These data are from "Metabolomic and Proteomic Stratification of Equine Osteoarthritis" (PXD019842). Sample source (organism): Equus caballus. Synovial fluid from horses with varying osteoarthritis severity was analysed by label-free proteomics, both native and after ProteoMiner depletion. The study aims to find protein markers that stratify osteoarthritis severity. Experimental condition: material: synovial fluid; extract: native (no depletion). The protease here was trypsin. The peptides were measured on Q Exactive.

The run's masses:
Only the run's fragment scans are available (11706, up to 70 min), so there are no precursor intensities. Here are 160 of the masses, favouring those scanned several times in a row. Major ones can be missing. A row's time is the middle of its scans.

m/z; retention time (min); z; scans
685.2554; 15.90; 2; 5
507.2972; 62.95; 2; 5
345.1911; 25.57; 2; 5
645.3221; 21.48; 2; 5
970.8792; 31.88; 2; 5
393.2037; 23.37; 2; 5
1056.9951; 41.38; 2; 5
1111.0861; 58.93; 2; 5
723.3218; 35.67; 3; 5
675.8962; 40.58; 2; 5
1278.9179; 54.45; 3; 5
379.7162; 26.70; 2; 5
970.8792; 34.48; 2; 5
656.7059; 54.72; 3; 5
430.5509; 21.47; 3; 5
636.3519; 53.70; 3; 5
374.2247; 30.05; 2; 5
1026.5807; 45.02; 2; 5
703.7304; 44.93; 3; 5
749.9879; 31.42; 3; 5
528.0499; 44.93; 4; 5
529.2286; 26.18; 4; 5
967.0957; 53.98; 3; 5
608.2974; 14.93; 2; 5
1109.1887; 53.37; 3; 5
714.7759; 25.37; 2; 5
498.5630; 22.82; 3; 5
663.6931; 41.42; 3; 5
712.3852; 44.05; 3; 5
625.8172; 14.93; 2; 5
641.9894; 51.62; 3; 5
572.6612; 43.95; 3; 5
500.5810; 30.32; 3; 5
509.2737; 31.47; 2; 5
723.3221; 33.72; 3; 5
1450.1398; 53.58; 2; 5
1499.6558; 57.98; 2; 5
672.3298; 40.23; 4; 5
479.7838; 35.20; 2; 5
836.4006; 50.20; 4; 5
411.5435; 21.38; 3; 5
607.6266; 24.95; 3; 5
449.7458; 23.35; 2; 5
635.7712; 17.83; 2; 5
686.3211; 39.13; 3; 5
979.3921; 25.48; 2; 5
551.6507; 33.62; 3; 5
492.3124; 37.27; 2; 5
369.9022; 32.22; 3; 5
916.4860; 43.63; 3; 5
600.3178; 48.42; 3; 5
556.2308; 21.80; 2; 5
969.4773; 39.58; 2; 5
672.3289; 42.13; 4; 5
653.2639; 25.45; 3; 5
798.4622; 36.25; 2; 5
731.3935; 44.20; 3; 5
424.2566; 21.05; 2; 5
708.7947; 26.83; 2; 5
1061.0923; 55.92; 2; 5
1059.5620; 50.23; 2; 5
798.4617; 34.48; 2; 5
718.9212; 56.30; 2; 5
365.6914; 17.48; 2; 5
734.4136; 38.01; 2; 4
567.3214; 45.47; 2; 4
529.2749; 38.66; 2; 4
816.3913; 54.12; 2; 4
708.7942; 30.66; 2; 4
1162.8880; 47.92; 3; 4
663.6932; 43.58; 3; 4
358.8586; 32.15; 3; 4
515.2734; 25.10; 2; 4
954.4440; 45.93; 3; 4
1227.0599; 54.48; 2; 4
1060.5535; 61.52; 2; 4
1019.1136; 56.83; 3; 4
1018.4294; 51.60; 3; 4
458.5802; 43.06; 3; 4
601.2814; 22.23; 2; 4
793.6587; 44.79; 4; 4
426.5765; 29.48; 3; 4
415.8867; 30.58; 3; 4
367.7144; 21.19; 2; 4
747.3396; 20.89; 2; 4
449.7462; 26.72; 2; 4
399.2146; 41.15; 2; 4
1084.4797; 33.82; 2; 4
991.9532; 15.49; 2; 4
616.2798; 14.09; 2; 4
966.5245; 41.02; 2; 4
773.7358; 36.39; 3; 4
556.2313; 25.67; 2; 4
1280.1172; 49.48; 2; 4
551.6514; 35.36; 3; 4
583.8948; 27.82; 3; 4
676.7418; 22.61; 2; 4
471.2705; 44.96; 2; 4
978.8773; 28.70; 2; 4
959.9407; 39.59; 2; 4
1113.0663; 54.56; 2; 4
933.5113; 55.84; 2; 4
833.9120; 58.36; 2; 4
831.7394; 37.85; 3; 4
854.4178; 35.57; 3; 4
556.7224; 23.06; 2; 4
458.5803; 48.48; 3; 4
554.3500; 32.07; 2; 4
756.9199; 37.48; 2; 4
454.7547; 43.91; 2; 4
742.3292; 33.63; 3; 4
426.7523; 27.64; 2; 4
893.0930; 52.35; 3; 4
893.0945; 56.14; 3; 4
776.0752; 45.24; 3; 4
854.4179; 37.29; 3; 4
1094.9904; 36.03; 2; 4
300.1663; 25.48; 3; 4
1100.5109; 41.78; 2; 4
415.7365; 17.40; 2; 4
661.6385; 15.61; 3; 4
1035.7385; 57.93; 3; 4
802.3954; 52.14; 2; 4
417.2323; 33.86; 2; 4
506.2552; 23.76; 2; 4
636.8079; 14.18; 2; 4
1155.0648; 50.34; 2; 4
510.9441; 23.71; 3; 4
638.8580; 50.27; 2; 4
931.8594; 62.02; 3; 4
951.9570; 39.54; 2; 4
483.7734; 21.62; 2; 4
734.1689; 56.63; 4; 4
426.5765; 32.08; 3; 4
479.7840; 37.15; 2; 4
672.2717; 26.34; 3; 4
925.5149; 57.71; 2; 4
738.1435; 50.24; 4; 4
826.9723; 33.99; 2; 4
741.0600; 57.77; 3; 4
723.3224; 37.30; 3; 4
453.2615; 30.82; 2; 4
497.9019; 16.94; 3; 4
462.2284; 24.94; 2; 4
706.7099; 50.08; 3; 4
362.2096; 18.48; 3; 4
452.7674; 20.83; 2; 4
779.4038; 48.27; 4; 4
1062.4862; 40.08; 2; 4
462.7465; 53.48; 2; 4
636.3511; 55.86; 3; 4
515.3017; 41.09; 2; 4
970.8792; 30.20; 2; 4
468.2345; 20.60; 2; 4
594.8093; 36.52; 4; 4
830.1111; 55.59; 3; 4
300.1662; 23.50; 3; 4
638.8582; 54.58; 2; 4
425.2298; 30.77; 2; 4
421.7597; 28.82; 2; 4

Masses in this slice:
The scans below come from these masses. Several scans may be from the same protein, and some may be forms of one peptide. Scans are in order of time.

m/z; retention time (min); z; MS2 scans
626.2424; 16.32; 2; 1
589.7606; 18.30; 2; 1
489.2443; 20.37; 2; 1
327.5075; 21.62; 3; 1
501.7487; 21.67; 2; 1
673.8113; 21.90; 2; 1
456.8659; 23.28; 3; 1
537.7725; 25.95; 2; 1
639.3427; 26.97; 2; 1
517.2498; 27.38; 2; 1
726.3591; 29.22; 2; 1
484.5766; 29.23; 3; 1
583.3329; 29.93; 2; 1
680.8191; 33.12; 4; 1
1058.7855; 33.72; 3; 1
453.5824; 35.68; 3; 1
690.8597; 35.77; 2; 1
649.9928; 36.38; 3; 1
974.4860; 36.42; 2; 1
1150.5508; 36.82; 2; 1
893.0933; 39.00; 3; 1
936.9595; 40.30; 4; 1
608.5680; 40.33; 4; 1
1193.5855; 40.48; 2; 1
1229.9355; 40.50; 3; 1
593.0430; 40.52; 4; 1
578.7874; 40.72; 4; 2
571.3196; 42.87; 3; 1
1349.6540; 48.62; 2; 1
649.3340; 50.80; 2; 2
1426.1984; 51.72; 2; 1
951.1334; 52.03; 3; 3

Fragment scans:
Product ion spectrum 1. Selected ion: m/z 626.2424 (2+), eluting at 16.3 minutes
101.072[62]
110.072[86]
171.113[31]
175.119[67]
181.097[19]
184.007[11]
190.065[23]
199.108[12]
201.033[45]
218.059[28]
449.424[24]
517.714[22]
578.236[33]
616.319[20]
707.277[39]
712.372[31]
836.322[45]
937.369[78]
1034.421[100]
Fragment assignments: PT-CO internal (171.113), y1 (175.119), PT-H2O internal (181.097), a2 (190.065), PT internal (199.108), b2 (218.059), y9++ (517.714), y5 (578.236), y6 (707.277), y7 (836.322), y8 (937.369), y9 (1034.421)
Candidate: GC[Carbamidomethyl]PTEEGC[Carbamidomethyl]GER, 99%

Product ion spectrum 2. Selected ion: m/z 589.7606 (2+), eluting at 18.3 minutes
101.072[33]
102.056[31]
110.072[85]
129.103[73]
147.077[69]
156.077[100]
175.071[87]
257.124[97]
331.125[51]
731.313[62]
Fragment assignments: Imm-Q (101.072), Imm-H (110.072), a2 (147.077), y1 (156.077), b2 (175.071), y2 (257.124), b4-H2O (331.125), y6 (731.313)
Candidate: SSSSVSC[Carbamidomethyl]QVTH, 90%

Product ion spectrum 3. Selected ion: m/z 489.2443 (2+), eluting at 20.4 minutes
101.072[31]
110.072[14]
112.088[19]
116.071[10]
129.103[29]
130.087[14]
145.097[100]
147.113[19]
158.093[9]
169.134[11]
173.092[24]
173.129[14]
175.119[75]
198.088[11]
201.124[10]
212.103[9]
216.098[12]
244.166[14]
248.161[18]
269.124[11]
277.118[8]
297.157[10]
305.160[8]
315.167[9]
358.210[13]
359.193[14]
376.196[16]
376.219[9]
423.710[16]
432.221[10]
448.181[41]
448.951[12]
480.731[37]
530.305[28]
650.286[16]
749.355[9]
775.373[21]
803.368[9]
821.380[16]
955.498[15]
Fragment assignments: Imm-Q (101.072), Imm-R-NH3 (112.088), y1-NH3 (158.093), y1 (175.119), b2 (212.103), y7-NH3++ (423.710), y7++ (432.221), b4 (448.181), p-NH3++ (480.731), y4 (530.305), y5-NH3 (650.286), y6-NH3 (749.355), a7 (775.373), b7 (803.368)
Candidate: NPVDQVQR with a sodium ion in place of a proton (+21.982 Da); the site is not settled, 90%

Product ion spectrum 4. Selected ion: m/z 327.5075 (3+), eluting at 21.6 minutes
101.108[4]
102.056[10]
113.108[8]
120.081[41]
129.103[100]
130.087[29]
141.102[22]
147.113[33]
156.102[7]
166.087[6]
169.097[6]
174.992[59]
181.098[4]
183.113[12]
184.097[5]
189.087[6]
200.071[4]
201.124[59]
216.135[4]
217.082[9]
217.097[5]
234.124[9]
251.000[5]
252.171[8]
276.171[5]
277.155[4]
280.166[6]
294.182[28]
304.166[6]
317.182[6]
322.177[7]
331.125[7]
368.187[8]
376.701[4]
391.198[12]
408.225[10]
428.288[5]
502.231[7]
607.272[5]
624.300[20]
Fragment assignments: Imm-K (101.108), Imm-E (102.056), Imm-F (120.081), y1-H2O (129.103), y1-NH3 (130.087), y1 (147.113), SE-CO internal (189.087), a2 (201.124), KS internal (216.135), SE internal (217.082), y2-H2O (276.171), y2-NH3 (277.155), y2 (294.182), SEN internal (331.125), y6-NH3++ (368.187), y6++ (376.701), y3-NH3 (391.198), y3 (408.225), y5-NH3 (607.272), y5 (624.300)
Candidate: DLKSENFK, 99%

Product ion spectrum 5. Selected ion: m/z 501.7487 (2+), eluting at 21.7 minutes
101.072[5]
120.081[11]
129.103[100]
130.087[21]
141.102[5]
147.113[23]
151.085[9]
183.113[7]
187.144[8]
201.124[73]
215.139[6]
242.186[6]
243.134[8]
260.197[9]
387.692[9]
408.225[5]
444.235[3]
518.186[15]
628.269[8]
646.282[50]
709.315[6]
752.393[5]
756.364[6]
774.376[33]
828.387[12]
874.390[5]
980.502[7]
Against scan 4, the neutral mass is about 21.98 Da heavier. The peaks in common include scan 4's y1 and y3. Moved by the same mass, divided by the ion's charge: scan 4's y5 to 646.282, y6++ to 387.692.
Fragment assignments: Imm-F (120.081), y1-H2O (129.103), y1-NH3 (130.087), y1 (147.113), a2 (201.124), LK internal (242.186), y6++ (387.692), y3 (408.225), y7++ (444.235), y5-H2O (628.269), y5 (646.282), b6 (709.315), y6-H2O (756.364), y6 (774.376)
Candidate: DLKSENFK + a sodium ion in place of a proton (+21.982 Da) (site open), 90%

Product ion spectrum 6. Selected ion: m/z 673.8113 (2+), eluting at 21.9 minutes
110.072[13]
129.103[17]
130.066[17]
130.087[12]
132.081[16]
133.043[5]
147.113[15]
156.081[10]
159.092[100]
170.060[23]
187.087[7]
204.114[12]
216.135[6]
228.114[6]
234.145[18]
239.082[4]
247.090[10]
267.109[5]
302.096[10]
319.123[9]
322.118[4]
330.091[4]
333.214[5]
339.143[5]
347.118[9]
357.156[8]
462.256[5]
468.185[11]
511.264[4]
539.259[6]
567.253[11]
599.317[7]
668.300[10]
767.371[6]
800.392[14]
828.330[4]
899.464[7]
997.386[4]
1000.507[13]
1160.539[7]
Fragment assignments: Imm-H (110.072), y1-H2O (129.103), y1-NH3 (130.087), Imm-C(cam) (133.043), y1 (147.113), Imm-W (159.092), y2-H2O (216.135), y2 (234.145), HE internal (267.109), a2 (319.123), y3 (333.214), SNH internal (339.143), b2 (347.118), y4 (462.256), SNHE internal (468.185), y5 (599.317), y7 (800.392), y8 (899.464), b8-NH3 (997.386), y9 (1000.507), y10 (1160.539)
Candidate: WC[Carbamidomethyl]TVSNHEVSK, 99%

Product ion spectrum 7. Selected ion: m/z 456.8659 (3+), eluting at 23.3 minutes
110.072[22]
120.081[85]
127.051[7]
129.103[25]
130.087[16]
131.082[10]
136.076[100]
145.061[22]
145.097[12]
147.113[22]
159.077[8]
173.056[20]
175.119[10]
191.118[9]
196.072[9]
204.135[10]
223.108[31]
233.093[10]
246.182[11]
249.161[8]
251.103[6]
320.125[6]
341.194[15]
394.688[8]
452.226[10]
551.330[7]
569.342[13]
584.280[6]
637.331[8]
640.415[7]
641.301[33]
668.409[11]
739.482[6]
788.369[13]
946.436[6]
Fragment assignments: Imm-H (110.072), Imm-F (120.081), y1-H2O (129.103), y1-NH3 (130.087), SA-CO internal (131.082), Imm-Y (136.076), a2 (145.061), y1 (147.113), SA internal (159.077), b2 (173.056), y2 (204.135), SY-CO internal (223.108), SY-H2O internal (233.093), SY internal (251.103), FGD internal (320.125), y3 (341.194), y7++ (394.688), y4-NH3 (452.226), y5 (584.280), y6 (641.301), y7 (788.369), y9 (946.436)
Candidate: DGSYSAFGDQHGK, 99%

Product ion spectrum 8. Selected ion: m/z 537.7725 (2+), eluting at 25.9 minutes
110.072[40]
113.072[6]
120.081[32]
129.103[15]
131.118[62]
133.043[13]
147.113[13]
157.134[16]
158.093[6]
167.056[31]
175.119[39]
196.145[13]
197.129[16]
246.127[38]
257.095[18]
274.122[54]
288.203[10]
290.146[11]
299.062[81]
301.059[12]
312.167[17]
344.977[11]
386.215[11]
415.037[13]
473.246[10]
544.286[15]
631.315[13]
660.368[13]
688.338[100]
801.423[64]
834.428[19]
Fragment assignments: Imm-C(cam) (133.043), y1-NH3 (158.093), y1 (175.119), a2 (246.127), b2 (274.122), y3-NH3 (312.167), y4 (386.215), y5 (473.246), y6 (544.286), y7 (631.315), y8 (688.338), y9 (801.423)
Candidate: LC[Carbamidomethyl]IGSASGPGR, 99%

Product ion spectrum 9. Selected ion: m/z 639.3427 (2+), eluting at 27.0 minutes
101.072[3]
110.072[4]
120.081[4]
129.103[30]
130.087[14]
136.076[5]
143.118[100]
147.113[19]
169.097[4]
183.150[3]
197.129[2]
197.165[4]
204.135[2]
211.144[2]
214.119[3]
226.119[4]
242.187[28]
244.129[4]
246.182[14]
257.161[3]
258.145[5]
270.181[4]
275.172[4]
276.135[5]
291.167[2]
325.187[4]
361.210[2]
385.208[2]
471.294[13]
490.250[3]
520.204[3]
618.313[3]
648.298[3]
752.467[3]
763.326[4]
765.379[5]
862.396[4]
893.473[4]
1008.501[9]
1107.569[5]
Fragment assignments: Imm-Q (101.072), Imm-F (120.081), y1-H2O (129.103), y1-NH3 (130.087), a1 (143.118), y1 (147.113), a2 (242.187), DK internal (244.129), y2 (246.182), b2 (270.181), FQ internal (276.135), y3 (361.210), b3 (385.208), y4 (490.250), FQED internal (520.204), y5 (618.313), y6 (765.379), y7 (893.473), y8 (1008.501), y9 (1107.569)
Candidate: [Carbamidomethyl]-LVDKFQEDVK, 90%

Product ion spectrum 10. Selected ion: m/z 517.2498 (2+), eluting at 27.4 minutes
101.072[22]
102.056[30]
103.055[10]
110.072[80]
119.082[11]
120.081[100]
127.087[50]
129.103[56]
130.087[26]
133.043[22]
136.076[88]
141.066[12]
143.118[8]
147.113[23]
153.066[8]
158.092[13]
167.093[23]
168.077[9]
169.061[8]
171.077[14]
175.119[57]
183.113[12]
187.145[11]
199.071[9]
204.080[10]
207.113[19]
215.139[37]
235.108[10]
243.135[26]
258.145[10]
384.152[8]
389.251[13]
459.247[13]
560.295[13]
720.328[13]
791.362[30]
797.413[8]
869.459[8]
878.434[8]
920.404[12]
Fragment assignments: Imm-E (102.056), Imm-H (110.072), Imm-F (120.081), Imm-C(cam) (133.043), y1-NH3 (158.092), y1 (175.119), a2 (215.139), b2 (243.135), y3 (459.247), y4 (560.295), y5 (720.328), y6 (791.362), y7 (920.404)
Candidate: LEAC[Carbamidomethyl]TFHR, 99%

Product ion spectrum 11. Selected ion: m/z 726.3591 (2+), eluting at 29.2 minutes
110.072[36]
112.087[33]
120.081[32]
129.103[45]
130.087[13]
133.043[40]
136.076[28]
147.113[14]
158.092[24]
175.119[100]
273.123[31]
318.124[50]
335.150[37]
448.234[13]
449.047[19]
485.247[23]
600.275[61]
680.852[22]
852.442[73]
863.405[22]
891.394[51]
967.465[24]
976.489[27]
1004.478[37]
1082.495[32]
Fragment assignments: Imm-R-NH3 (112.087), Imm-C(cam) (133.043), Imm-Y (136.076), y1-NH3 (158.092), y1 (175.119), y2-NH3 (318.124), y2 (335.150), y3 (448.234), b4 (485.247), b5 (600.275), y6 (852.442), a7 (863.405), b7 (891.394), y7 (967.465), a8 (976.489), b8 (1004.478), y8 (1082.495)
Candidate: VNRDDYQLLC[Carbamidomethyl]R, 99%

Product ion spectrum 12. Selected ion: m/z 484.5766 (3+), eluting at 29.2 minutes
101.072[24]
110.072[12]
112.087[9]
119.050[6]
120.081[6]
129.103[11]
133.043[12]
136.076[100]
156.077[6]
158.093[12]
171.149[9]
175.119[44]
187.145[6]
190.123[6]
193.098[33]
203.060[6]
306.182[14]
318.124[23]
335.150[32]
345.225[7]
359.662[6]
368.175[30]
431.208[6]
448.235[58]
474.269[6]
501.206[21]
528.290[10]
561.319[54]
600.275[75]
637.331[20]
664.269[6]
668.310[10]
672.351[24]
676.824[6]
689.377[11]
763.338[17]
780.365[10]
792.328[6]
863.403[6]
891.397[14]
Same neutral mass as scan 11, at another charge and at about the same time. Recurring here: that scan's b5, b7, y1, y2 and y3.
Fragment assignments: Imm-Q (101.072), Imm-R-NH3 (112.087), Imm-C(cam) (133.043), Imm-Y (136.076), y1-NH3 (158.093), y1 (175.119), y2-NH3 (318.124), y2 (335.150), y3-NH3 (431.208), y3 (448.235), NRDD internal (501.206), y4 (561.319), b5 (600.275), y10-NH3++ (668.310), y5-NH3 (672.351), y10++ (676.824), y5 (689.377), b6 (763.338), a7 (863.403), b7 (891.397)
Candidate: VNRDDYQLLC[Carbamidomethyl]R, 99%

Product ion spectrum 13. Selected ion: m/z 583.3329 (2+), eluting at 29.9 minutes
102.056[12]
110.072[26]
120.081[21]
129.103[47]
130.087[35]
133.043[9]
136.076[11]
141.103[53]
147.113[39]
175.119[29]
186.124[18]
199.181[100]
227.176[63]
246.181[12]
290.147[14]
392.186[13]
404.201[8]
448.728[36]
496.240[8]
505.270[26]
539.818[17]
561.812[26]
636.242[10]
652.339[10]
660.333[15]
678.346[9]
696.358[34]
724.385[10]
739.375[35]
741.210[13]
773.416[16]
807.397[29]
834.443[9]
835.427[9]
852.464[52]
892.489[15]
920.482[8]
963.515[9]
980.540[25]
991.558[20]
Fragment assignments: Imm-E (102.056), y1-H2O (129.103), y1-NH3 (130.087), y1 (147.113), y2 (246.181), b7++ (404.201), y6 (696.358), b7 (807.397), a8 (892.489), b8 (920.482)
Candidate: ISRLDAELVK + a sodium ion in place of a proton (+21.982 Da) (site open), 90%

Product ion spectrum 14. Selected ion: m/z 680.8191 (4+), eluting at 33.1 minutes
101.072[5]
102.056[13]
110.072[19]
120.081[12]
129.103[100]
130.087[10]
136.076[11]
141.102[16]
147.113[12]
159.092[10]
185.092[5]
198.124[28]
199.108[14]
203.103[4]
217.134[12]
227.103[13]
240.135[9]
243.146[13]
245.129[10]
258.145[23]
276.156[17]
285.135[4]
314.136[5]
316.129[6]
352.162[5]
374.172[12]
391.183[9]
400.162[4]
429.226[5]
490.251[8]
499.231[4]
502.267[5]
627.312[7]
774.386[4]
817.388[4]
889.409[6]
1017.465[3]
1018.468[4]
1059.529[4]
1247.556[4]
Fragment assignments: Imm-Q (101.072), Imm-E (102.056), Imm-H (110.072), Imm-F (120.081), y1-H2O (129.103), y1-NH3 (130.087), y1 (147.113), Imm-W (159.092), b2 (243.146), y2-H2O (258.145), y2 (276.156), PES internal (314.136), HVD internal (352.162), PFE internal (374.172), y3 (391.183), DFH internal (400.162), b3 (429.226), y4 (490.251), DFHV internal (499.231), EKPF internal (502.267), y5 (627.312), y6 (774.386), y7 (889.409), y8 (1017.465), y8 isotope (1018.468), b8 (1059.529), y10 (1247.556)
Candidate: [Carbamidomethyl]-GKWEKPFEPESTTEQDFHVDEK, 70%; GK[Carbamidomethyl]WEKPFEPESTTEQDFHVDEK, 5%; anything else, 25%
Too few site-determining ions to place the modification firmly.

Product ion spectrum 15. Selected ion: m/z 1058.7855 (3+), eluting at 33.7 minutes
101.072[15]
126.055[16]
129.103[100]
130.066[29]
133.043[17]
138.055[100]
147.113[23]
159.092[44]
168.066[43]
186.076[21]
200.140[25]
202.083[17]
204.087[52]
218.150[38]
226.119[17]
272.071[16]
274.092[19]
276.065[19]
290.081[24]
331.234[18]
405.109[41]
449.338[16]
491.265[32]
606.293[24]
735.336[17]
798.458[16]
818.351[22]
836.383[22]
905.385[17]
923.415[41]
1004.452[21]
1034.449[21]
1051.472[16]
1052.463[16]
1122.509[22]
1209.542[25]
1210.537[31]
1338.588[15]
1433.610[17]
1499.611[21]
Fragment assignments: Imm-Q (101.072), y1-H2O (129.103), Imm-C(cam) (133.043), y1 (147.113), Imm-W (159.092), y2-H2O (200.140), NS internal (202.083), y2 (218.150), EC[Carbamidomethyl]-H2O internal (272.071), C[Carbamidomethyl]D internal (276.065), EC[Carbamidomethyl] internal (290.081), y3 (331.234), C[Carbamidomethyl]DE internal (405.109), y4 (491.265), y5 (606.293), y6 (735.336), b6 (818.351), y7 (836.383), b7 (905.385), y8 (923.415), b8 (1004.452), y9-NH3 (1034.449), y9 (1051.472), y10 (1122.509), y11 (1209.542), y11 isotope (1210.537), y12 (1338.588), b13 (1433.610)
Candidate: VKC[Carbamidomethyl]DEWSVNSGGNIEC[Carbamidomethyl]ESAQSTEDC[Carbamidomethyl]IAK isolated at M+1, 40%; VKC[Carbamidomethyl]DEWSVNSGGN[Deamidated]IEC[Carbamidomethyl]ESAQSTEDC[Carbamidomethyl]IAK, 20%; VKC[Carbamidomethyl]DEWSVN[Deamidated]SGGNIEC[Carbamidomethyl]ESAQSTEDC[Carbamidomethyl]IAK, 15%; anything else, 25%

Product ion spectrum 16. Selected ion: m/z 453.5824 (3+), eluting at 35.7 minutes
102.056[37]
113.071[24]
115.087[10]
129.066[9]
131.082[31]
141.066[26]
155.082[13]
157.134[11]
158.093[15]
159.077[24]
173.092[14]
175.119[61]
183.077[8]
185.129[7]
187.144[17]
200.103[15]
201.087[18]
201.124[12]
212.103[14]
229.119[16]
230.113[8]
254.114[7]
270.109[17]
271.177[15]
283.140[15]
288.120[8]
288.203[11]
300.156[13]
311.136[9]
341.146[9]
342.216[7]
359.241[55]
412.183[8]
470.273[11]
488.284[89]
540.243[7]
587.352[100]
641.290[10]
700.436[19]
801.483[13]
Fragment assignments: Imm-E (102.056), AG internal (129.066), a2 (131.082), b2-H2O (141.066), AT-H2O internal (155.082), AI-CO internal (157.134), y1-NH3 (158.093), b2 (159.077), AT internal (173.092), y1 (175.119), EA-H2O internal (183.077), AI internal (185.129), AAG internal (200.103), EA internal (201.087), VE-CO internal (201.124), GAT-H2O internal (212.103), VE internal (229.119), GAT internal (230.113), b3-H2O (270.109), y2-NH3 (271.177), b3 (288.120), y2 (288.203), VEA internal (300.156), b4-H2O (341.146), y3-NH3 (342.216), y3 (359.241), b5-H2O (412.183), y4-H2O (470.273), y4 (488.284), b7-H2O (540.243), y5 (587.352), b8-H2O (641.290), y6 (700.436), y7 (801.483)
Candidate: GTEAAGATIVEAIR, 99%

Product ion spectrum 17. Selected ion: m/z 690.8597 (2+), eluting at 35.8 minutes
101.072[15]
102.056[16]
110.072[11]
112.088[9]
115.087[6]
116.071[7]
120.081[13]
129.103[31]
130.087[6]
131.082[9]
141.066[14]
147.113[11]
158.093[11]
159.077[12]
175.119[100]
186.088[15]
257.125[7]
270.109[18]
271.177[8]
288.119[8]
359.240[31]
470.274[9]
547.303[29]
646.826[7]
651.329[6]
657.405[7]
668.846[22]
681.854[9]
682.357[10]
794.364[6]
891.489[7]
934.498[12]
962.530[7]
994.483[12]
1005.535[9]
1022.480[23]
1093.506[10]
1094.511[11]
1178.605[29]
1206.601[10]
Fragment assignments: Imm-E (102.056), Imm-R-NH3 (112.088), a2 (131.082), b2-H2O (141.066), y1-NH3 (158.093), b2 (159.077), y1 (175.119), b3-H2O (270.109), y2-NH3 (271.177), b3 (288.119), y3 (359.240), y11++ (547.303), p-H2O++ (681.854), p-H2O++ isotope (682.357), y9-NH3 (934.498), a11 (994.483), y10-NH3 (1005.535), b11 (1022.480), b12 (1093.506), b12 isotope (1094.511), a13 (1178.605), b13 (1206.601)
Candidate: GTEAAGATIVEAIR with a sodium ion in place of a proton (+21.982 Da) (unlocalised), 40%; anything else, 60%

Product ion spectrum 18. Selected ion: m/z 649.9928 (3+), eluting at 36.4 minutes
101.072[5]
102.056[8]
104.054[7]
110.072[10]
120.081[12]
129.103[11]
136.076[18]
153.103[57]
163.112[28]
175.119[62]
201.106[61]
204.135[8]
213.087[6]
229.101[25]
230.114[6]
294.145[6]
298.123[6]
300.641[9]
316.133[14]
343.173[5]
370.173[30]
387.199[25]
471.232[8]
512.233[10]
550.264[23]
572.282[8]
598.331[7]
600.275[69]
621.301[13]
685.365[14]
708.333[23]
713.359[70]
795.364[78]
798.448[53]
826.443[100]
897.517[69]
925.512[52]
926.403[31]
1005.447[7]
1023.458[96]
Fragment assignments: Imm-Q (101.072), Imm-E (102.056), Imm-M (104.054), Imm-Y (136.076), y1 (175.119), PM-CO internal (201.106), PD internal (213.087), PM internal (229.101), PMS-H2O internal (298.123), b5++ (300.641), PMS internal (316.133), b3 (343.173), y3-NH3 (370.173), y3 (387.199), b4 (471.232), y9++ (512.233), y4 (550.264), a5 (572.282), b5 (600.275), y5 (621.301), a6 (685.365), y6 (708.333), b6 (713.359), y7 (795.364), a7 (798.448), b7 (826.443), a8 (897.517), b8 (925.512), y8 (926.403), y9-H2O (1005.447), y9 (1023.458)
Candidate: RGEQELLVPMSSAYPDR, 99%

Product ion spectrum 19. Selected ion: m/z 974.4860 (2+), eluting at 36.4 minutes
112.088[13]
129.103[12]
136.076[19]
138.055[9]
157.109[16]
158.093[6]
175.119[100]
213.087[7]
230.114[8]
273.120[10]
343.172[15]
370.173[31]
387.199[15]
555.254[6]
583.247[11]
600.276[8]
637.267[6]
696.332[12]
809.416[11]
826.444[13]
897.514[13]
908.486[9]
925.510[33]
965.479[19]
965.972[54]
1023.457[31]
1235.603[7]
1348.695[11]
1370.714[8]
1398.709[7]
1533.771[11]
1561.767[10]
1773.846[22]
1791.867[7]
The same neutral mass as scan 18, in a different charge state and at about the same time. Shared peaks include scan 18's b3, b5, b7, b8, y1, y3 and y9.
Fragment assignments: Imm-R-NH3 (112.088), Imm-Y (136.076), y1-H2O (157.109), y1-NH3 (158.093), y1 (175.119), PD internal (213.087), y2-NH3 (273.120), b3 (343.172), y3-NH3 (370.173), y3 (387.199), b5-NH3 (583.247), b5 (600.276), PMSSAY internal (637.267), b6-NH3 (696.332), b7-NH3 (809.416), b7 (826.444), a8 (897.514), b8-NH3 (908.486), b8 (925.510), p-H2O++ (965.479), p-NH3++ (965.972), y9 (1023.457), y11 (1235.603), y12 (1348.695), a13 (1370.714), b13 (1398.709), a14 (1533.771), b14 (1561.767), b16 (1773.846), y16 (1791.867)
Candidate: RGEQELLVPMSSAYPDR, 99%

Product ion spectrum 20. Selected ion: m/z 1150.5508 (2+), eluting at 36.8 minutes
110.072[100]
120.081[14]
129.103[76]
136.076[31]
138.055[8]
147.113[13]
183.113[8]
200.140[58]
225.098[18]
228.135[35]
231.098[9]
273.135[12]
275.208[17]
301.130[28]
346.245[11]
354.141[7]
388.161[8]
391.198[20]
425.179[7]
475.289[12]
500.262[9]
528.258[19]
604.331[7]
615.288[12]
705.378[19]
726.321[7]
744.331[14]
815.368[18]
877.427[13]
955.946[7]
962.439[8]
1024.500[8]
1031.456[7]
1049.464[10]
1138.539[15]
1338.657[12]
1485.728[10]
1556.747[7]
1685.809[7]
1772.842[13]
Fragment assignments: Imm-H (110.072), Imm-F (120.081), y1-H2O (129.103), Imm-Y (136.076), y1 (147.113), a2 (200.140), HS internal (225.098), b2 (228.135), TE internal (231.098), YH-CO internal (273.135), y2 (275.208), YH internal (301.130), y3 (346.245), HSE internal (354.141), YHS internal (388.161), b3 (391.198), HSEA internal (425.179), y4 (475.289), a4 (500.262), b4 (528.258), y5 (604.331), b5 (615.288), y6 (705.378), b6-H2O (726.321), b6 (744.331), b7 (815.368), y8 (877.427), b8 (962.439), y9 (1024.500), b9-H2O (1031.456), b9 (1049.464), y10 (1138.539), y12 (1338.657), y13 (1485.728), y15 (1685.809), y16 (1772.842)
Candidate: NLYHSEAFSINFGDTEEAKK, 99%

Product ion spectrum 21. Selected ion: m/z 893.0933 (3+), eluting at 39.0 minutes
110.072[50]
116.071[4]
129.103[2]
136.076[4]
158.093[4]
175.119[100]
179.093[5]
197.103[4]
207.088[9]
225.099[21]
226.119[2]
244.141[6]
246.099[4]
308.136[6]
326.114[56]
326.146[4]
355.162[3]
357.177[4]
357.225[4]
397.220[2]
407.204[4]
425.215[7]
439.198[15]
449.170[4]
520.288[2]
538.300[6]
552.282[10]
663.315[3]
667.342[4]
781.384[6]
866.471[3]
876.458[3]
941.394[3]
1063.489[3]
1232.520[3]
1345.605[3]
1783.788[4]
Fragment assignments: Imm-H (110.072), Imm-Y (136.076), y1-NH3 (158.093), y1 (175.119), a2 (197.103), b2-H2O (207.088), b2 (225.099), PQ internal (226.119), b3-H2O (308.136), y2 (326.114), b3 (326.146), PQE internal (355.162), LEN internal (357.177), a4 (397.220), b4-H2O (407.204), b4 (425.215), y3 (439.198), b5-H2O (520.288), b5 (538.300), y4 (552.282), y5-NH3 (663.315), b6 (667.342), b7 (781.384), b8-H2O (876.458), b18++ (1063.489), y14 (1783.788)
Candidate: HSTVLENLPQEADRDEYQLLC[Trioxidation]R, 90%

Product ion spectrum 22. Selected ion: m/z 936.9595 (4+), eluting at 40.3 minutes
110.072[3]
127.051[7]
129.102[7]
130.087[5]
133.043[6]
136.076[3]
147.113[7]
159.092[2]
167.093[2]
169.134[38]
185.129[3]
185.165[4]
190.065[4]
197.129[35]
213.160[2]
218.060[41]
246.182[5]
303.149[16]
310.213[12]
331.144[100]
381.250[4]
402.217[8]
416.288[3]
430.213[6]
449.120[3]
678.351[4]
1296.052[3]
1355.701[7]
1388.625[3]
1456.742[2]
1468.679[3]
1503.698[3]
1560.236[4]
Fragment assignments: Imm-H (110.072), y1-H2O (129.102), y1-NH3 (130.087), a1 (133.043), Imm-Y (136.076), y1 (147.113), VP-CO internal (169.134), LA internal (185.129), LV-CO internal (185.165), a2 (190.065), VP internal (197.129), LV internal (213.160), b2 (218.060), y2 (246.182), a3 (303.149), LVP internal (310.213), b3 (331.144), PVLA internal (381.250), a4 (402.217), y4 (416.288), b4 (430.213), y12++ (678.351), y12 (1355.701), y13 (1456.742), y27++ (1503.698), y28++ (1560.236)
Candidate: C[Carbamidomethyl]GLVPVLAENYETRPGSAC[Carbamidomethyl]VDTPEEGYH[Carbamidomethyl]AVAVVK, 25%; C[Carbamidomethyl]GLVPVLAENYETRPGSAC[Carbamidomethyl]VDTPE[Carbamidomethyl]EGYHAVAVVK, 5%; C[Carbamidomethyl]GLVPVLAENYETRPGSAC[Carbamidomethyl]VDTPEE[Carbamidomethyl]GYHAVAVVK, 5%; anything else, 65%
Too few site-determining ions to place the modification firmly.

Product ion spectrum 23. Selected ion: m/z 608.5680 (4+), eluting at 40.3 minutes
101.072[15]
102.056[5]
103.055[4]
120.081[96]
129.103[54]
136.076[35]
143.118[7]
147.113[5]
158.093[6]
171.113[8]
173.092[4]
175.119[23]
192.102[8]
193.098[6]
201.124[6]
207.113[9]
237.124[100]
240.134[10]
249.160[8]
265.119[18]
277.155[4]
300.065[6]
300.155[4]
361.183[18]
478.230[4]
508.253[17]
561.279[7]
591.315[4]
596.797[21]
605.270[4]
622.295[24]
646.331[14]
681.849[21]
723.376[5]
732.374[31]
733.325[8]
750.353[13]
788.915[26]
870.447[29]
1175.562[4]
Fragment assignments: Imm-Q (101.072), Imm-E (102.056), Imm-Y (136.076), LG-CO internal (143.118), y1-NH3 (158.093), LG internal (171.113), TA internal (173.092), y1 (175.119), a2 (237.124), YL-CO internal (249.160), b2 (265.119), YL internal (277.155), LGE internal (300.155), GEKY internal (478.230), y9++ (561.279), y10++ (596.797), y11++ (646.331), y12++ (681.849), y13++ (732.374), y14++ (788.915), y15++ (870.447), y10-NH3 (1175.562)
Candidate: TYLGEKYLTAVANLRQC[Carbamidomethyl]STSR, 90%

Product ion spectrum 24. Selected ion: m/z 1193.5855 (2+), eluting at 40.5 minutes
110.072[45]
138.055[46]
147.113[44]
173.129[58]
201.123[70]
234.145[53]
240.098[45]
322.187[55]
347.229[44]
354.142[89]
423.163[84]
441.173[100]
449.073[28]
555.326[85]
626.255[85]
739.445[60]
Fragment assignments: Imm-H (110.072), y1 (147.113), TV-CO internal (173.129), TV internal (201.123), y2 (234.145), b2 (240.098), ALH internal (322.187), y3 (347.229), b3 (354.142), b4-H2O (423.163), b4 (441.173), y5 (555.326), b6 (626.255), y7 (739.445)
Candidate: [Gln->pyro-Glu]-QQNSQGGFSSTQDTVVALHALSK, 90%

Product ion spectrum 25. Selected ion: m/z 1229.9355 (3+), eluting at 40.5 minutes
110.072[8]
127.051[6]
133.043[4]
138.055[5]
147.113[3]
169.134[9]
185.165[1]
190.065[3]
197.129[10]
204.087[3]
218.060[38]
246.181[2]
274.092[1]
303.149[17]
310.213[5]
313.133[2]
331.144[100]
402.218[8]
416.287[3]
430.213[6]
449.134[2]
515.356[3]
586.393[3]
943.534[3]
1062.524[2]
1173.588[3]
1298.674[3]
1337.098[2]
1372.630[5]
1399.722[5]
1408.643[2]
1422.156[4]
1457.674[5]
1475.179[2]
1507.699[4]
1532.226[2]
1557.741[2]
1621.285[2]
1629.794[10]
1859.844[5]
Fragment assignments: Imm-H (110.072), a1 (133.043), y1 (147.113), VP-CO internal (169.134), a2 (190.065), VP internal (197.129), b2 (218.060), y2 (246.181), a3 (303.149), LVP internal (310.213), b3-H2O (313.133), b3 (331.144), a4 (402.218), y4 (416.287), b4 (430.213), y5 (515.356), y6 (586.393), y9 (943.534), y12 (1298.674), y13 (1399.722), y27++ (1475.179), y30-NH3++ (1621.285), y30++ (1629.794)
Candidate: C[Carbamidomethyl]GLVPVLAENYETRPGSAC[Carbamidomethyl]VDTPEEGYHAVAVVK, 90%

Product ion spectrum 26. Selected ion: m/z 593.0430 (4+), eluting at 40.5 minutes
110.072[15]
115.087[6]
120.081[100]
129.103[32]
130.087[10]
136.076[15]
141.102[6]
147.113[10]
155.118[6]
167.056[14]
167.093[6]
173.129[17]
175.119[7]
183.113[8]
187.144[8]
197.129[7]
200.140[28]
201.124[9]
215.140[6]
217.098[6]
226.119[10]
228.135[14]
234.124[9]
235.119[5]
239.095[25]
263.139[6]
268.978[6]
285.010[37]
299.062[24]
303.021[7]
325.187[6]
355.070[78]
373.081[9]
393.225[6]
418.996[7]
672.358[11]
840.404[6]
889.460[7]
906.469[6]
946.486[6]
Fragment assignments: Imm-H (110.072), Imm-F (120.081), y1-H2O (129.103), y1-NH3 (130.087), Imm-Y (136.076), y1 (147.113), a2 (200.140), b2 (228.135), y7 (889.460), y8 (946.486)
Candidate: NLYHSEAFSINFGDIEEAK[Carbamidomethyl]K, 10%; NLYHSEAFSINFGDIE[Carbamidomethyl]EAKK, 10%; NLYHSEAFSINFGDIEE[Carbamidomethyl]AKK, 10%; NLYHSEAFSINFGD[Carbamidomethyl]IEEAKK, 5%; anything else, 65%
Too few site-determining ions to place the modification firmly.

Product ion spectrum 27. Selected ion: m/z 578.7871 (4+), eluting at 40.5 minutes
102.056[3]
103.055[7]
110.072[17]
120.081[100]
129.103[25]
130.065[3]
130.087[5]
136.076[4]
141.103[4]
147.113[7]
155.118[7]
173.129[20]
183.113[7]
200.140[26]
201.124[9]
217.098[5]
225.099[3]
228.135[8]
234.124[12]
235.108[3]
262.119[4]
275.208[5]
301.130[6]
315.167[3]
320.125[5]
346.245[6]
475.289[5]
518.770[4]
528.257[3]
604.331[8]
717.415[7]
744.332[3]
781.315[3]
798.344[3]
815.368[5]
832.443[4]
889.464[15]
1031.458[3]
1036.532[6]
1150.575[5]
Fragment assignments: Imm-E (102.056), Imm-H (110.072), Imm-F (120.081), y1-H2O (129.103), y1-NH3 (130.087), Imm-Y (136.076), y1 (147.113), SI-CO internal (173.129), SI-H2O internal (183.113), a2 (200.140), SI internal (201.124), FS-H2O internal (217.098), HS internal (225.099), b2 (228.135), NF-CO internal (234.124), FS internal (235.108), NF internal (262.119), y2 (275.208), YH internal (301.130), SIN internal (315.167), FGD internal (320.125), y3 (346.245), y4 (475.289), y9++ (518.770), b4 (528.257), y5 (604.331), y6 (717.415), b6 (744.332), b7-NH3 (798.344), b7 (815.368), y7 (832.443), y8 (889.464), b9-H2O (1031.458), y9 (1036.532), y10 (1150.575)
Candidate: NLYHSEAFSINFGDIEEAKK, 99%

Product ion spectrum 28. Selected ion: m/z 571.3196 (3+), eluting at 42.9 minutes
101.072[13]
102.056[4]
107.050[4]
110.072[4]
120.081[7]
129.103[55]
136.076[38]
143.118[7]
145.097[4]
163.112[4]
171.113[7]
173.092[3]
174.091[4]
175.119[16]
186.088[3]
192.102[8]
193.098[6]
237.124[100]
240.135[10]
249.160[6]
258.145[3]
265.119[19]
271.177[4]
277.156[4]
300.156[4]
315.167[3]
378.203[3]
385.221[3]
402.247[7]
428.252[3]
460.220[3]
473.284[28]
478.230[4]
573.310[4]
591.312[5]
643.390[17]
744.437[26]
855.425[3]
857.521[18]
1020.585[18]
Fragment assignments: Imm-E (102.056), Imm-Y (136.076), LG-CO internal (143.118), TA-CO internal (145.097), LG internal (171.113), TA internal (173.092), y1 (175.119), AN internal (186.088), a2 (237.124), EK-H2O internal (240.135), YL-CO internal (249.160), EK internal (258.145), b2 (265.119), y2-NH3 (271.177), YL internal (277.156), LGE internal (300.156), GEK internal (315.167), b3 (378.203), y3-NH3 (385.221), y3 (402.247), LGEK internal (428.252), y4 (473.284), GEKY internal (478.230), y6 (643.390), y7 (744.437), b7 (855.425), y8 (857.521), y9 (1020.585)
Candidate: TYLGEKYLTAVANLR, 99%

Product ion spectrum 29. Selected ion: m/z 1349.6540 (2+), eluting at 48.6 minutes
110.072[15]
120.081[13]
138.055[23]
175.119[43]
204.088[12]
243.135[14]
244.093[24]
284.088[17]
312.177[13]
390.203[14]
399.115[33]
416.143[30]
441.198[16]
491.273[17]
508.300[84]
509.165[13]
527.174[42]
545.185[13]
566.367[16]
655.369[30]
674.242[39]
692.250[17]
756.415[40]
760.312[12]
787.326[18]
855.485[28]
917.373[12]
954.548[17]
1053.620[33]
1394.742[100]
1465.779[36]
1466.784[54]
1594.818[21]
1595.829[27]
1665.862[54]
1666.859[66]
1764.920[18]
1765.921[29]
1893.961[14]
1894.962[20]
Fragment assignments: Imm-H (110.072), Imm-F (120.081), y1 (175.119), LE internal (243.135), DQ internal (244.093), b3-H2O (284.088), y2 (312.177), FLE internal (390.203), b4-H2O (399.115), GDDQ internal (416.143), PEDV internal (441.198), y4-NH3 (491.273), y4 (508.300), b5-H2O (527.174), b5 (545.185), y5 (655.369), b6-H2O (674.242), b6 (692.250), y6 (756.415), b7-H2O (787.326), y7 (855.485), y8 (954.548), y9 (1053.620), y12 (1394.742), y13 (1465.779), y13 isotope (1466.784), y14 (1594.818), y14 isotope (1595.829), y15 (1665.862), y15 isotope (1666.859), y16 (1764.920), y16 isotope (1765.921), y17 (1893.961), y17 isotope (1894.962)
Candidate: EGDDQFLEVAEAPEDVVVTFPVHR, 99%

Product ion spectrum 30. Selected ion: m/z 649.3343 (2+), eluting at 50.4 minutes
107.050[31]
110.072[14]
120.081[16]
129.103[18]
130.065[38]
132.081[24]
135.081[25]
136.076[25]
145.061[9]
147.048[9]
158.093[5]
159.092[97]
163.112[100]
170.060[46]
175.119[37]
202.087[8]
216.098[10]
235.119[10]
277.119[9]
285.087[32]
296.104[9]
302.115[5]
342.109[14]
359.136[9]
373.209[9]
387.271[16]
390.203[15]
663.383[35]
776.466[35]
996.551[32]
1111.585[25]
Fragment assignments: Imm-F (120.081), Imm-Y (136.076), y1-NH3 (158.093), Imm-W (159.092), y1 (175.119), FE internal (277.119), b2-NH3 (285.087), b2 (302.115), b3-NH3 (342.109), b3 (359.136), y3 (387.271), LFE internal (390.203), y5 (663.383), y6 (776.466), y8 (996.551), y9 (1111.585)
Candidate: WN[Deamidated]GYLFELVR, 99%

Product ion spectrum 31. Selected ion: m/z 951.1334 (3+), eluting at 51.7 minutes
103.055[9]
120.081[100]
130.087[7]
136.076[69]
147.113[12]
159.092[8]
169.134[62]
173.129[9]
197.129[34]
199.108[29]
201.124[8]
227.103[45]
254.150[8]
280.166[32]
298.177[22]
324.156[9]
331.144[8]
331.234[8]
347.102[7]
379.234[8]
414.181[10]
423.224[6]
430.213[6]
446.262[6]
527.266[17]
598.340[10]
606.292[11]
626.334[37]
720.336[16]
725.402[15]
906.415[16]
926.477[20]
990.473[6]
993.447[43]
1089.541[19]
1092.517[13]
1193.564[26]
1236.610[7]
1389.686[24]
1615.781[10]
Fragment assignments: Imm-F (120.081), y1-NH3 (130.087), Imm-Y (136.076), y1 (147.113), Imm-W (159.092), a2 (169.134), VT-CO internal (173.129), b2 (197.129), PE-CO internal (199.108), VT internal (201.124), PE internal (227.103), PVG internal (254.150), PVT-H2O internal (280.166), PVT internal (298.177), PEP internal (324.156), GC[Carbamidomethyl]L internal (331.144), y3 (331.234), C[Carbamidomethyl]DA internal (347.102), PVGC[Carbamidomethyl] internal (414.181), PEPV internal (423.224), VGC[Carbamidomethyl]L internal (430.213), y4 (446.262), PVGC[Carbamidomethyl]L internal (527.266), a6 (598.340), y5 (606.292), b6 (626.334), y6 (720.336), b7 (725.402), y7 (906.415), b9 (926.477), y8 (993.447), b10 (1089.541), y9 (1092.517), y10 (1193.564), b11 (1236.610), y12 (1389.686), y14 (1615.781)
Candidate: VPVGC[Carbamidomethyl]LVSNYFPEPVTVSWNC[Carbamidomethyl]DALK, 99%

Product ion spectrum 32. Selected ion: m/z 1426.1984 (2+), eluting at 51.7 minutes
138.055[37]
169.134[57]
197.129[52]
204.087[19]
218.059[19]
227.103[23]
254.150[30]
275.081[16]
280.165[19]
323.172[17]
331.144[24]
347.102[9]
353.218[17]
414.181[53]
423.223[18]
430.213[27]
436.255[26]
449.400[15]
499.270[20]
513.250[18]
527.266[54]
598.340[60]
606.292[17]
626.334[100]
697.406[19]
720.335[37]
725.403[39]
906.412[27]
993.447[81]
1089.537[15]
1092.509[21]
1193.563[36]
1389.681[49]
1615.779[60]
Same neutral mass as scan 31, at another charge and at about the same time. The peaks in common include that scan's y5, y6, y7, y8, y9, y10, y12 and y14.
Fragment assignments: a2 (169.134), b2 (197.129), GC[Carbamidomethyl] internal (218.059), PE internal (227.103), PVG internal (254.150), NC[Carbamidomethyl] internal (275.081), GC[Carbamidomethyl]L internal (331.144), C[Carbamidomethyl]DA internal (347.102), b4 (353.218), PVGC[Carbamidomethyl] internal (414.181), PEPV internal (423.223), VGC[Carbamidomethyl]L internal (430.213), b5 (513.250), PVGC[Carbamidomethyl]L internal (527.266), a6 (598.340), y5 (606.292), b6 (626.334), a7 (697.406), y6 (720.335), b7 (725.403), y7 (906.412), y8 (993.447), b10 (1089.537), y9 (1092.509), y10 (1193.563), y12 (1389.681), y14 (1615.779)
Candidate: VPVGC[Carbamidomethyl]LVSNYFPEPVTVSWNC[Carbamidomethyl]DALK, 99%

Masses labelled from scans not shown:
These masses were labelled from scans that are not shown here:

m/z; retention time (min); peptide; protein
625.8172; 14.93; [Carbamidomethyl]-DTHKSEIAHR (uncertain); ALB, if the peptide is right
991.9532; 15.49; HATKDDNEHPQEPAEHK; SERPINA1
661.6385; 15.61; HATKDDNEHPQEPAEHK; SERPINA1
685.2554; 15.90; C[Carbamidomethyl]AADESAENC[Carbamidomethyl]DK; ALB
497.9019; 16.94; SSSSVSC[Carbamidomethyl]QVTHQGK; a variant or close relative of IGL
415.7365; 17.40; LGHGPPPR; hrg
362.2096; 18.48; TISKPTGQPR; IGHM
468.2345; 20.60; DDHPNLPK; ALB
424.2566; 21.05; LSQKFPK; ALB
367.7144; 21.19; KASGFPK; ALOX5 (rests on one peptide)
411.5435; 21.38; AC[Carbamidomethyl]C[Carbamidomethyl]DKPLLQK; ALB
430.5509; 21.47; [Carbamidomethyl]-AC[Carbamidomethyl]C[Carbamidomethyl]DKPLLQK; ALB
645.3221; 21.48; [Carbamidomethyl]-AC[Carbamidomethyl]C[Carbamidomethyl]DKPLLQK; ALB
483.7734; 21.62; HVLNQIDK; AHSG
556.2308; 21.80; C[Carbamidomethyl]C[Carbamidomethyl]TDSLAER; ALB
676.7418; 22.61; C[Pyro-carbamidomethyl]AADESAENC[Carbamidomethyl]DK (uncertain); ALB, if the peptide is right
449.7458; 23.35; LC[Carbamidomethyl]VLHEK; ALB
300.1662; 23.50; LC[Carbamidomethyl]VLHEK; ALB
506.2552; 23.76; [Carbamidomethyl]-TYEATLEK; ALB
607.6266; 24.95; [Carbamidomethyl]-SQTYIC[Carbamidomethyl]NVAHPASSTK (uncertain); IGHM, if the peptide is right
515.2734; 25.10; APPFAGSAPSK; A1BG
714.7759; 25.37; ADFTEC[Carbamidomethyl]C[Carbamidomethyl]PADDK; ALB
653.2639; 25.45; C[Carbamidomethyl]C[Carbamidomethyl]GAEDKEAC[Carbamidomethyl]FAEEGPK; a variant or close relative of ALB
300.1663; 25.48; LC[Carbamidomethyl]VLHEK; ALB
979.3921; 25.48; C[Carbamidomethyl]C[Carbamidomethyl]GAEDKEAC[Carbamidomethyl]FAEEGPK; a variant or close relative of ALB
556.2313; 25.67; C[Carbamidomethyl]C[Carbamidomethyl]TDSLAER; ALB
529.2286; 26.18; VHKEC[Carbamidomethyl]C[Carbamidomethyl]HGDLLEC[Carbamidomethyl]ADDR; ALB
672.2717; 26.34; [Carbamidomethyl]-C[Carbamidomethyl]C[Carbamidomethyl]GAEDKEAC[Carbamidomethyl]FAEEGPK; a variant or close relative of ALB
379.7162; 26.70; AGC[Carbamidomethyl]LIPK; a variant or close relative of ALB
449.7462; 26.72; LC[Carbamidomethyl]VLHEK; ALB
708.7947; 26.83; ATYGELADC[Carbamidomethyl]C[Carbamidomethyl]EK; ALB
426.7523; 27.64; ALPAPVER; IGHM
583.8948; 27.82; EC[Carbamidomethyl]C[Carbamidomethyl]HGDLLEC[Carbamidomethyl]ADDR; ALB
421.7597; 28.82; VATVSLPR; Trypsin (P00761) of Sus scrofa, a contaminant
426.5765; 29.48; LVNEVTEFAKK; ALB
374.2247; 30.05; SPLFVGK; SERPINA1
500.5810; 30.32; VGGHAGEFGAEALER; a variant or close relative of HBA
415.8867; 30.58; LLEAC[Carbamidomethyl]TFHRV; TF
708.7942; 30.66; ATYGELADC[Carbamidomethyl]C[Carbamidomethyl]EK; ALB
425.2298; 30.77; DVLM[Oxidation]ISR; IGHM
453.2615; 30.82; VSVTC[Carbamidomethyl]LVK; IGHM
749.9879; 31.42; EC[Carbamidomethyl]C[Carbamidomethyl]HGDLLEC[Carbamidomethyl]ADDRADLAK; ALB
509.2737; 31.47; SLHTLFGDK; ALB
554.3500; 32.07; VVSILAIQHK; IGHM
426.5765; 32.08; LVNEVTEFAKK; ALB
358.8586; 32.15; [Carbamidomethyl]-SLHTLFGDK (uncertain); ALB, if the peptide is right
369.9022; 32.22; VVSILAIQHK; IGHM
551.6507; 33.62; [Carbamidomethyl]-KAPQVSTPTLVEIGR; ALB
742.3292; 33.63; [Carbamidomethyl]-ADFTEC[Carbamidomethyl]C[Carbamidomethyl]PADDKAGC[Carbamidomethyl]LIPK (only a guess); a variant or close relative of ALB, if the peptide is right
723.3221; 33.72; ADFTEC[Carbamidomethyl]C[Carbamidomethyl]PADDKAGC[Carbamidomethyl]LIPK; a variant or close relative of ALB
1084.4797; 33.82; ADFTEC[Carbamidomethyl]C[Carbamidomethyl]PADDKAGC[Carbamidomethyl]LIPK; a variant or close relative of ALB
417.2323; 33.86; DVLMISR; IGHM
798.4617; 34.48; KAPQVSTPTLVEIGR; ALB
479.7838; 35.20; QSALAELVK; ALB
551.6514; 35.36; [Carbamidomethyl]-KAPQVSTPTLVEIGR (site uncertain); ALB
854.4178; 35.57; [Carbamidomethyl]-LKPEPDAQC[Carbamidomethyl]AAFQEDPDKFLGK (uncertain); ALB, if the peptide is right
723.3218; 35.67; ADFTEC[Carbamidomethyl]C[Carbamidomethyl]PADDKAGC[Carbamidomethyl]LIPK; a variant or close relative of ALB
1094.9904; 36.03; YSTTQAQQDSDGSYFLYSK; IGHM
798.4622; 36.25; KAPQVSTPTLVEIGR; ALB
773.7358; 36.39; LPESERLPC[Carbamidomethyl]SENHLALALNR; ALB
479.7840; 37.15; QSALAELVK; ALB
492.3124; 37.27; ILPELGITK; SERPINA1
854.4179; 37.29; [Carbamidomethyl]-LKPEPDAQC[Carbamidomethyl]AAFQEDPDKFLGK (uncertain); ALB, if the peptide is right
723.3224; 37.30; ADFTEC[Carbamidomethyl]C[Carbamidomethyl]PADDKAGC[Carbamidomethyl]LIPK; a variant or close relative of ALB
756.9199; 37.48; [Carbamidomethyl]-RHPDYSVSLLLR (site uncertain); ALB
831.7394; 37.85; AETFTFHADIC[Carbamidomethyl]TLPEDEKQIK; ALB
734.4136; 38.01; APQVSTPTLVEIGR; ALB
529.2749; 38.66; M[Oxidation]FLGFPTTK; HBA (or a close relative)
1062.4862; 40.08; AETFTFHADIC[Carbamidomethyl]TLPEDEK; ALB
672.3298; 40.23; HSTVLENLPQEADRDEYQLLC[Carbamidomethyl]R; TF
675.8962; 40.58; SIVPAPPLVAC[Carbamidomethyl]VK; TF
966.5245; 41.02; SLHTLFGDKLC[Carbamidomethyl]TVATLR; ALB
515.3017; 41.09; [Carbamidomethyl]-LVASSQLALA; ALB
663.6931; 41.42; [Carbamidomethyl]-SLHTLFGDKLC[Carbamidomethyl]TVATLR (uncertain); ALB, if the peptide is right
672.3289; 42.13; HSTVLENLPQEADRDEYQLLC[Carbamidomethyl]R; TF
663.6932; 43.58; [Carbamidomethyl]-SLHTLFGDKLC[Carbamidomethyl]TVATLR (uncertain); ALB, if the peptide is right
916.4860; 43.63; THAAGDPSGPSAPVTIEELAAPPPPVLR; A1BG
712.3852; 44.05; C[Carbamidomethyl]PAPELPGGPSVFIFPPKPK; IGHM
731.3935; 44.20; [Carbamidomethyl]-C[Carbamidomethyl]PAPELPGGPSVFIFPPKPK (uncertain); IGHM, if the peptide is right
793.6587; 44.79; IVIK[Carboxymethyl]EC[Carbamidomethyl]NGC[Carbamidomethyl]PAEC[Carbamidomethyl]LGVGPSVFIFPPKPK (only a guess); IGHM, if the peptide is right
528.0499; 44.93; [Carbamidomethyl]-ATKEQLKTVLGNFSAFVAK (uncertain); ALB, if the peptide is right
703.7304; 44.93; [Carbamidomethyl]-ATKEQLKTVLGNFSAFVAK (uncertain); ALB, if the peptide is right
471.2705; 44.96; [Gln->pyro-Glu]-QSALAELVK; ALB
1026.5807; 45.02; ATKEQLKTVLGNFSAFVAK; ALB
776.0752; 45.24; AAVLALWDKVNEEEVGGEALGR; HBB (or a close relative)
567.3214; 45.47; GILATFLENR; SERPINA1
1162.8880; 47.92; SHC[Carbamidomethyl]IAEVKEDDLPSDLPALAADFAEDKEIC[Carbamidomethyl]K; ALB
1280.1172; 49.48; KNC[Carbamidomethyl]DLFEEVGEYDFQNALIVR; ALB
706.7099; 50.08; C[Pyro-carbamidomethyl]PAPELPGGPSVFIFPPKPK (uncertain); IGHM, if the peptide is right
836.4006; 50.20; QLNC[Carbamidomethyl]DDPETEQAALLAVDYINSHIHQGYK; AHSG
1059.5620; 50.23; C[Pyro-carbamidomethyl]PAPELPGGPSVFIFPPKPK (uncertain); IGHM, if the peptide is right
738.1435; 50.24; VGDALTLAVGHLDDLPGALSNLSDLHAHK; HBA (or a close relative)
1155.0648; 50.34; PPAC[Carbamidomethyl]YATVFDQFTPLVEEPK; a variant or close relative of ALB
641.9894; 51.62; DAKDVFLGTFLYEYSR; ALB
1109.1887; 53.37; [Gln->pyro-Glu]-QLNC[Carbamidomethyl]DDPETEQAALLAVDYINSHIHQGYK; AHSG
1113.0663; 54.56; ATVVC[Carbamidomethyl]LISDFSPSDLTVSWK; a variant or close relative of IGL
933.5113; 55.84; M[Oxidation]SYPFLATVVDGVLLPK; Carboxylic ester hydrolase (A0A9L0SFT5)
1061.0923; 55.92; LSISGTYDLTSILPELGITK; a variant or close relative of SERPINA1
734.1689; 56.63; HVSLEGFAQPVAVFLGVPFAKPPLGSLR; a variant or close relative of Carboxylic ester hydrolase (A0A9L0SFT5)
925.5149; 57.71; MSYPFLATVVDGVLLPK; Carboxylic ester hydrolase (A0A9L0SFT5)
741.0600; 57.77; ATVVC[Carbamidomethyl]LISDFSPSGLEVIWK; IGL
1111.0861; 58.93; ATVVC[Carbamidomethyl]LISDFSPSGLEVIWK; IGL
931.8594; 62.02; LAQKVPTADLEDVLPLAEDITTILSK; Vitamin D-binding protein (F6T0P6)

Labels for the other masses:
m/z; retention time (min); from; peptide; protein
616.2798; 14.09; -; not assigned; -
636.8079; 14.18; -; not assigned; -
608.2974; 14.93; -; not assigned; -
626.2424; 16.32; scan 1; GC[Carbamidomethyl]PTEEGC[Carbamidomethyl]GER; Complement component C7 (A0A9L0TLN0)
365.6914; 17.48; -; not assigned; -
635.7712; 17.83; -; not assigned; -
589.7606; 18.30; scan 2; SSSSVSC[Carbamidomethyl]QVTH; a variant or close relative of IGL
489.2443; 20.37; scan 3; NPVDQVQR and a sodium ion in place of a proton (+21.982 Da), position not fixed by the fragments; Haptoglobin (F6XWM5)
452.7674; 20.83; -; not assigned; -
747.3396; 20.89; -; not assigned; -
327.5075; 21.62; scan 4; DLKSENFK; TF
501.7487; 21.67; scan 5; DLKSENFK + a sodium ion in place of a proton (+21.982 Da) (site open); TF
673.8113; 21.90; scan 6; WC[Carbamidomethyl]TVSNHEVSK; TF
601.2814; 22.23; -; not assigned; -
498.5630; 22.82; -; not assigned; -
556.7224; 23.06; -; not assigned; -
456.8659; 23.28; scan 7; DGSYSAFGDQHGK; A2M
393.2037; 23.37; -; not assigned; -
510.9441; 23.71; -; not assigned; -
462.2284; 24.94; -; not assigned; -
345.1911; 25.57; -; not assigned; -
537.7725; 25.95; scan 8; LC[Carbamidomethyl]IGSASGPGR; TF
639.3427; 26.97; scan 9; [Carbamidomethyl]-LVDKFQEDVK; SERPINA1
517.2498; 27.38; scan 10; LEAC[Carbamidomethyl]TFHR; TF
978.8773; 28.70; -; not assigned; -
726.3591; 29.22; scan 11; VNRDDYQLLC[Carbamidomethyl]R; Transferrin (F6PKE1)
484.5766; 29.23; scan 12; VNRDDYQLLC[Carbamidomethyl]R; Transferrin (F6PKE1)
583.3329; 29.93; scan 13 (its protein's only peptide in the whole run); ISRLDAELVK, carrying a sodium ion in place of a proton (+21.982 Da) at an undetermined site; CHMP5 (rests on one peptide)
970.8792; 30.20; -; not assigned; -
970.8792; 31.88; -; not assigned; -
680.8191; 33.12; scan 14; [Carbamidomethyl]-GKWEKPFEPESTTEQDFHVDEK (uncertain); SERPINA1, if the peptide is right
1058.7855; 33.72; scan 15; VKC[Carbamidomethyl]DEWSVNSGGNIEC[Carbamidomethyl]ESAQSTEDC[Carbamidomethyl]IAK isolated at M+1 (only a guess); TF, if the peptide is right
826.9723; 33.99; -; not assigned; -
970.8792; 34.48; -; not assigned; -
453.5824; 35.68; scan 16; GTEAAGATIVEAIR; SERPINA1
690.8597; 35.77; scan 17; GTEAAGATIVEAIR + a sodium ion in place of a proton (+21.982 Da) (site open) (only a guess); SERPINA1, if the peptide is right
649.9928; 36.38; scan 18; RGEQELLVPMSSAYPDR; A1BG
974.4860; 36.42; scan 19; RGEQELLVPMSSAYPDR; A1BG
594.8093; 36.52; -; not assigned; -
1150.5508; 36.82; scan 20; NLYHSEAFSINFGDTEEAKK; SERPINA1
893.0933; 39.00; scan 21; HSTVLENLPQEADRDEYQLLC[Trioxidation]R; TF
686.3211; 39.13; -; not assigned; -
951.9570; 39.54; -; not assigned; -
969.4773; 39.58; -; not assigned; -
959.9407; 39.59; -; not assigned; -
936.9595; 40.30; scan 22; C[Carbamidomethyl]GLVPVLAENYETRPGSAC[Carbamidomethyl]VDTPEEGYH[Carbamidomethyl]AVAVVK (only a guess); a variant or close relative of TF, if the peptide is right
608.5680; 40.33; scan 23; TYLGEKYLTAVANLRQC[Carbamidomethyl]STSR; TF
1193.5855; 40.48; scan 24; [Gln->pyro-Glu]-QQNSQGGFSSTQDTVVALHALSK; A2M
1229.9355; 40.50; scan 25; C[Carbamidomethyl]GLVPVLAENYETRPGSAC[Carbamidomethyl]VDTPEEGYHAVAVVK; a variant or close relative of TF
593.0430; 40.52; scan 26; NLYHSEAFSINFGDIEEAK[Carbamidomethyl]K (only a guess); a variant or close relative of SERPINA1, if the peptide is right
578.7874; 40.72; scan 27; NLYHSEAFSINFGDIEEAKK; a variant or close relative of SERPINA1
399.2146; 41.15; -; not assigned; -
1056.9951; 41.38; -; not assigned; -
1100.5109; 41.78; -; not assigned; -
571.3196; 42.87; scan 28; TYLGEKYLTAVANLR; TF
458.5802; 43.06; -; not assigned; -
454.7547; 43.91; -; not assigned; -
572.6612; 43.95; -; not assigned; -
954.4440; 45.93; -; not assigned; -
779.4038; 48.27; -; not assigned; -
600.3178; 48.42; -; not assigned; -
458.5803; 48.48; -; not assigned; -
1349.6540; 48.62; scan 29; EGDDQFLEVAEAPEDVVVTFPVHR; A1BG
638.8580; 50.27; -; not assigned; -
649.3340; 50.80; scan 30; WN[Deamidated]GYLFELVR; hrg
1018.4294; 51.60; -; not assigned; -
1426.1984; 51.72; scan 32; VPVGC[Carbamidomethyl]LVSNYFPEPVTVSWNC[Carbamidomethyl]DALK; IGHM
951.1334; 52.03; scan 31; VPVGC[Carbamidomethyl]LVSNYFPEPVTVSWNC[Carbamidomethyl]DALK; IGHM
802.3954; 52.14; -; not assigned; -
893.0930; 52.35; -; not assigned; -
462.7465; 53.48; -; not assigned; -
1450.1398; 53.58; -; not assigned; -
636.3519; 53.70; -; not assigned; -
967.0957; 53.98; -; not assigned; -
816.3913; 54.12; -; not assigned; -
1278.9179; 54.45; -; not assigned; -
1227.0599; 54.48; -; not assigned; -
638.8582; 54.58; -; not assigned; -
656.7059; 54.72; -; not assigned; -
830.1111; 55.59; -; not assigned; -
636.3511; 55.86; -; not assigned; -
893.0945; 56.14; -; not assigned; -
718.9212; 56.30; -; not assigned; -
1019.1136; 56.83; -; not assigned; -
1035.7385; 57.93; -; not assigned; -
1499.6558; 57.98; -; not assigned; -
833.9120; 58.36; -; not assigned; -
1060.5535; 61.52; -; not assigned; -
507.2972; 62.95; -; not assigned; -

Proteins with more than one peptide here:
- Scans 4, 5, 6, 8, 10, 21, 23, 25 and 28: 8 peptides of Serotransferrin (TF, P27425) or of its close relatives. Scans 15 and 22 may belong here too.
- Scans 9, 16, 20 and 27: 4 peptides of Serpin family A member 1 (SERPINA1, F7CYP1) or of its close relatives. Scans 14, 17 and 26 may belong here too.
- Scans 18, 19 and 29: 2 peptides of Alpha-1-B glycoprotein (A1BG, F6VJR6). These scans cover residues 156-179 and 248-264 of its 506 residues.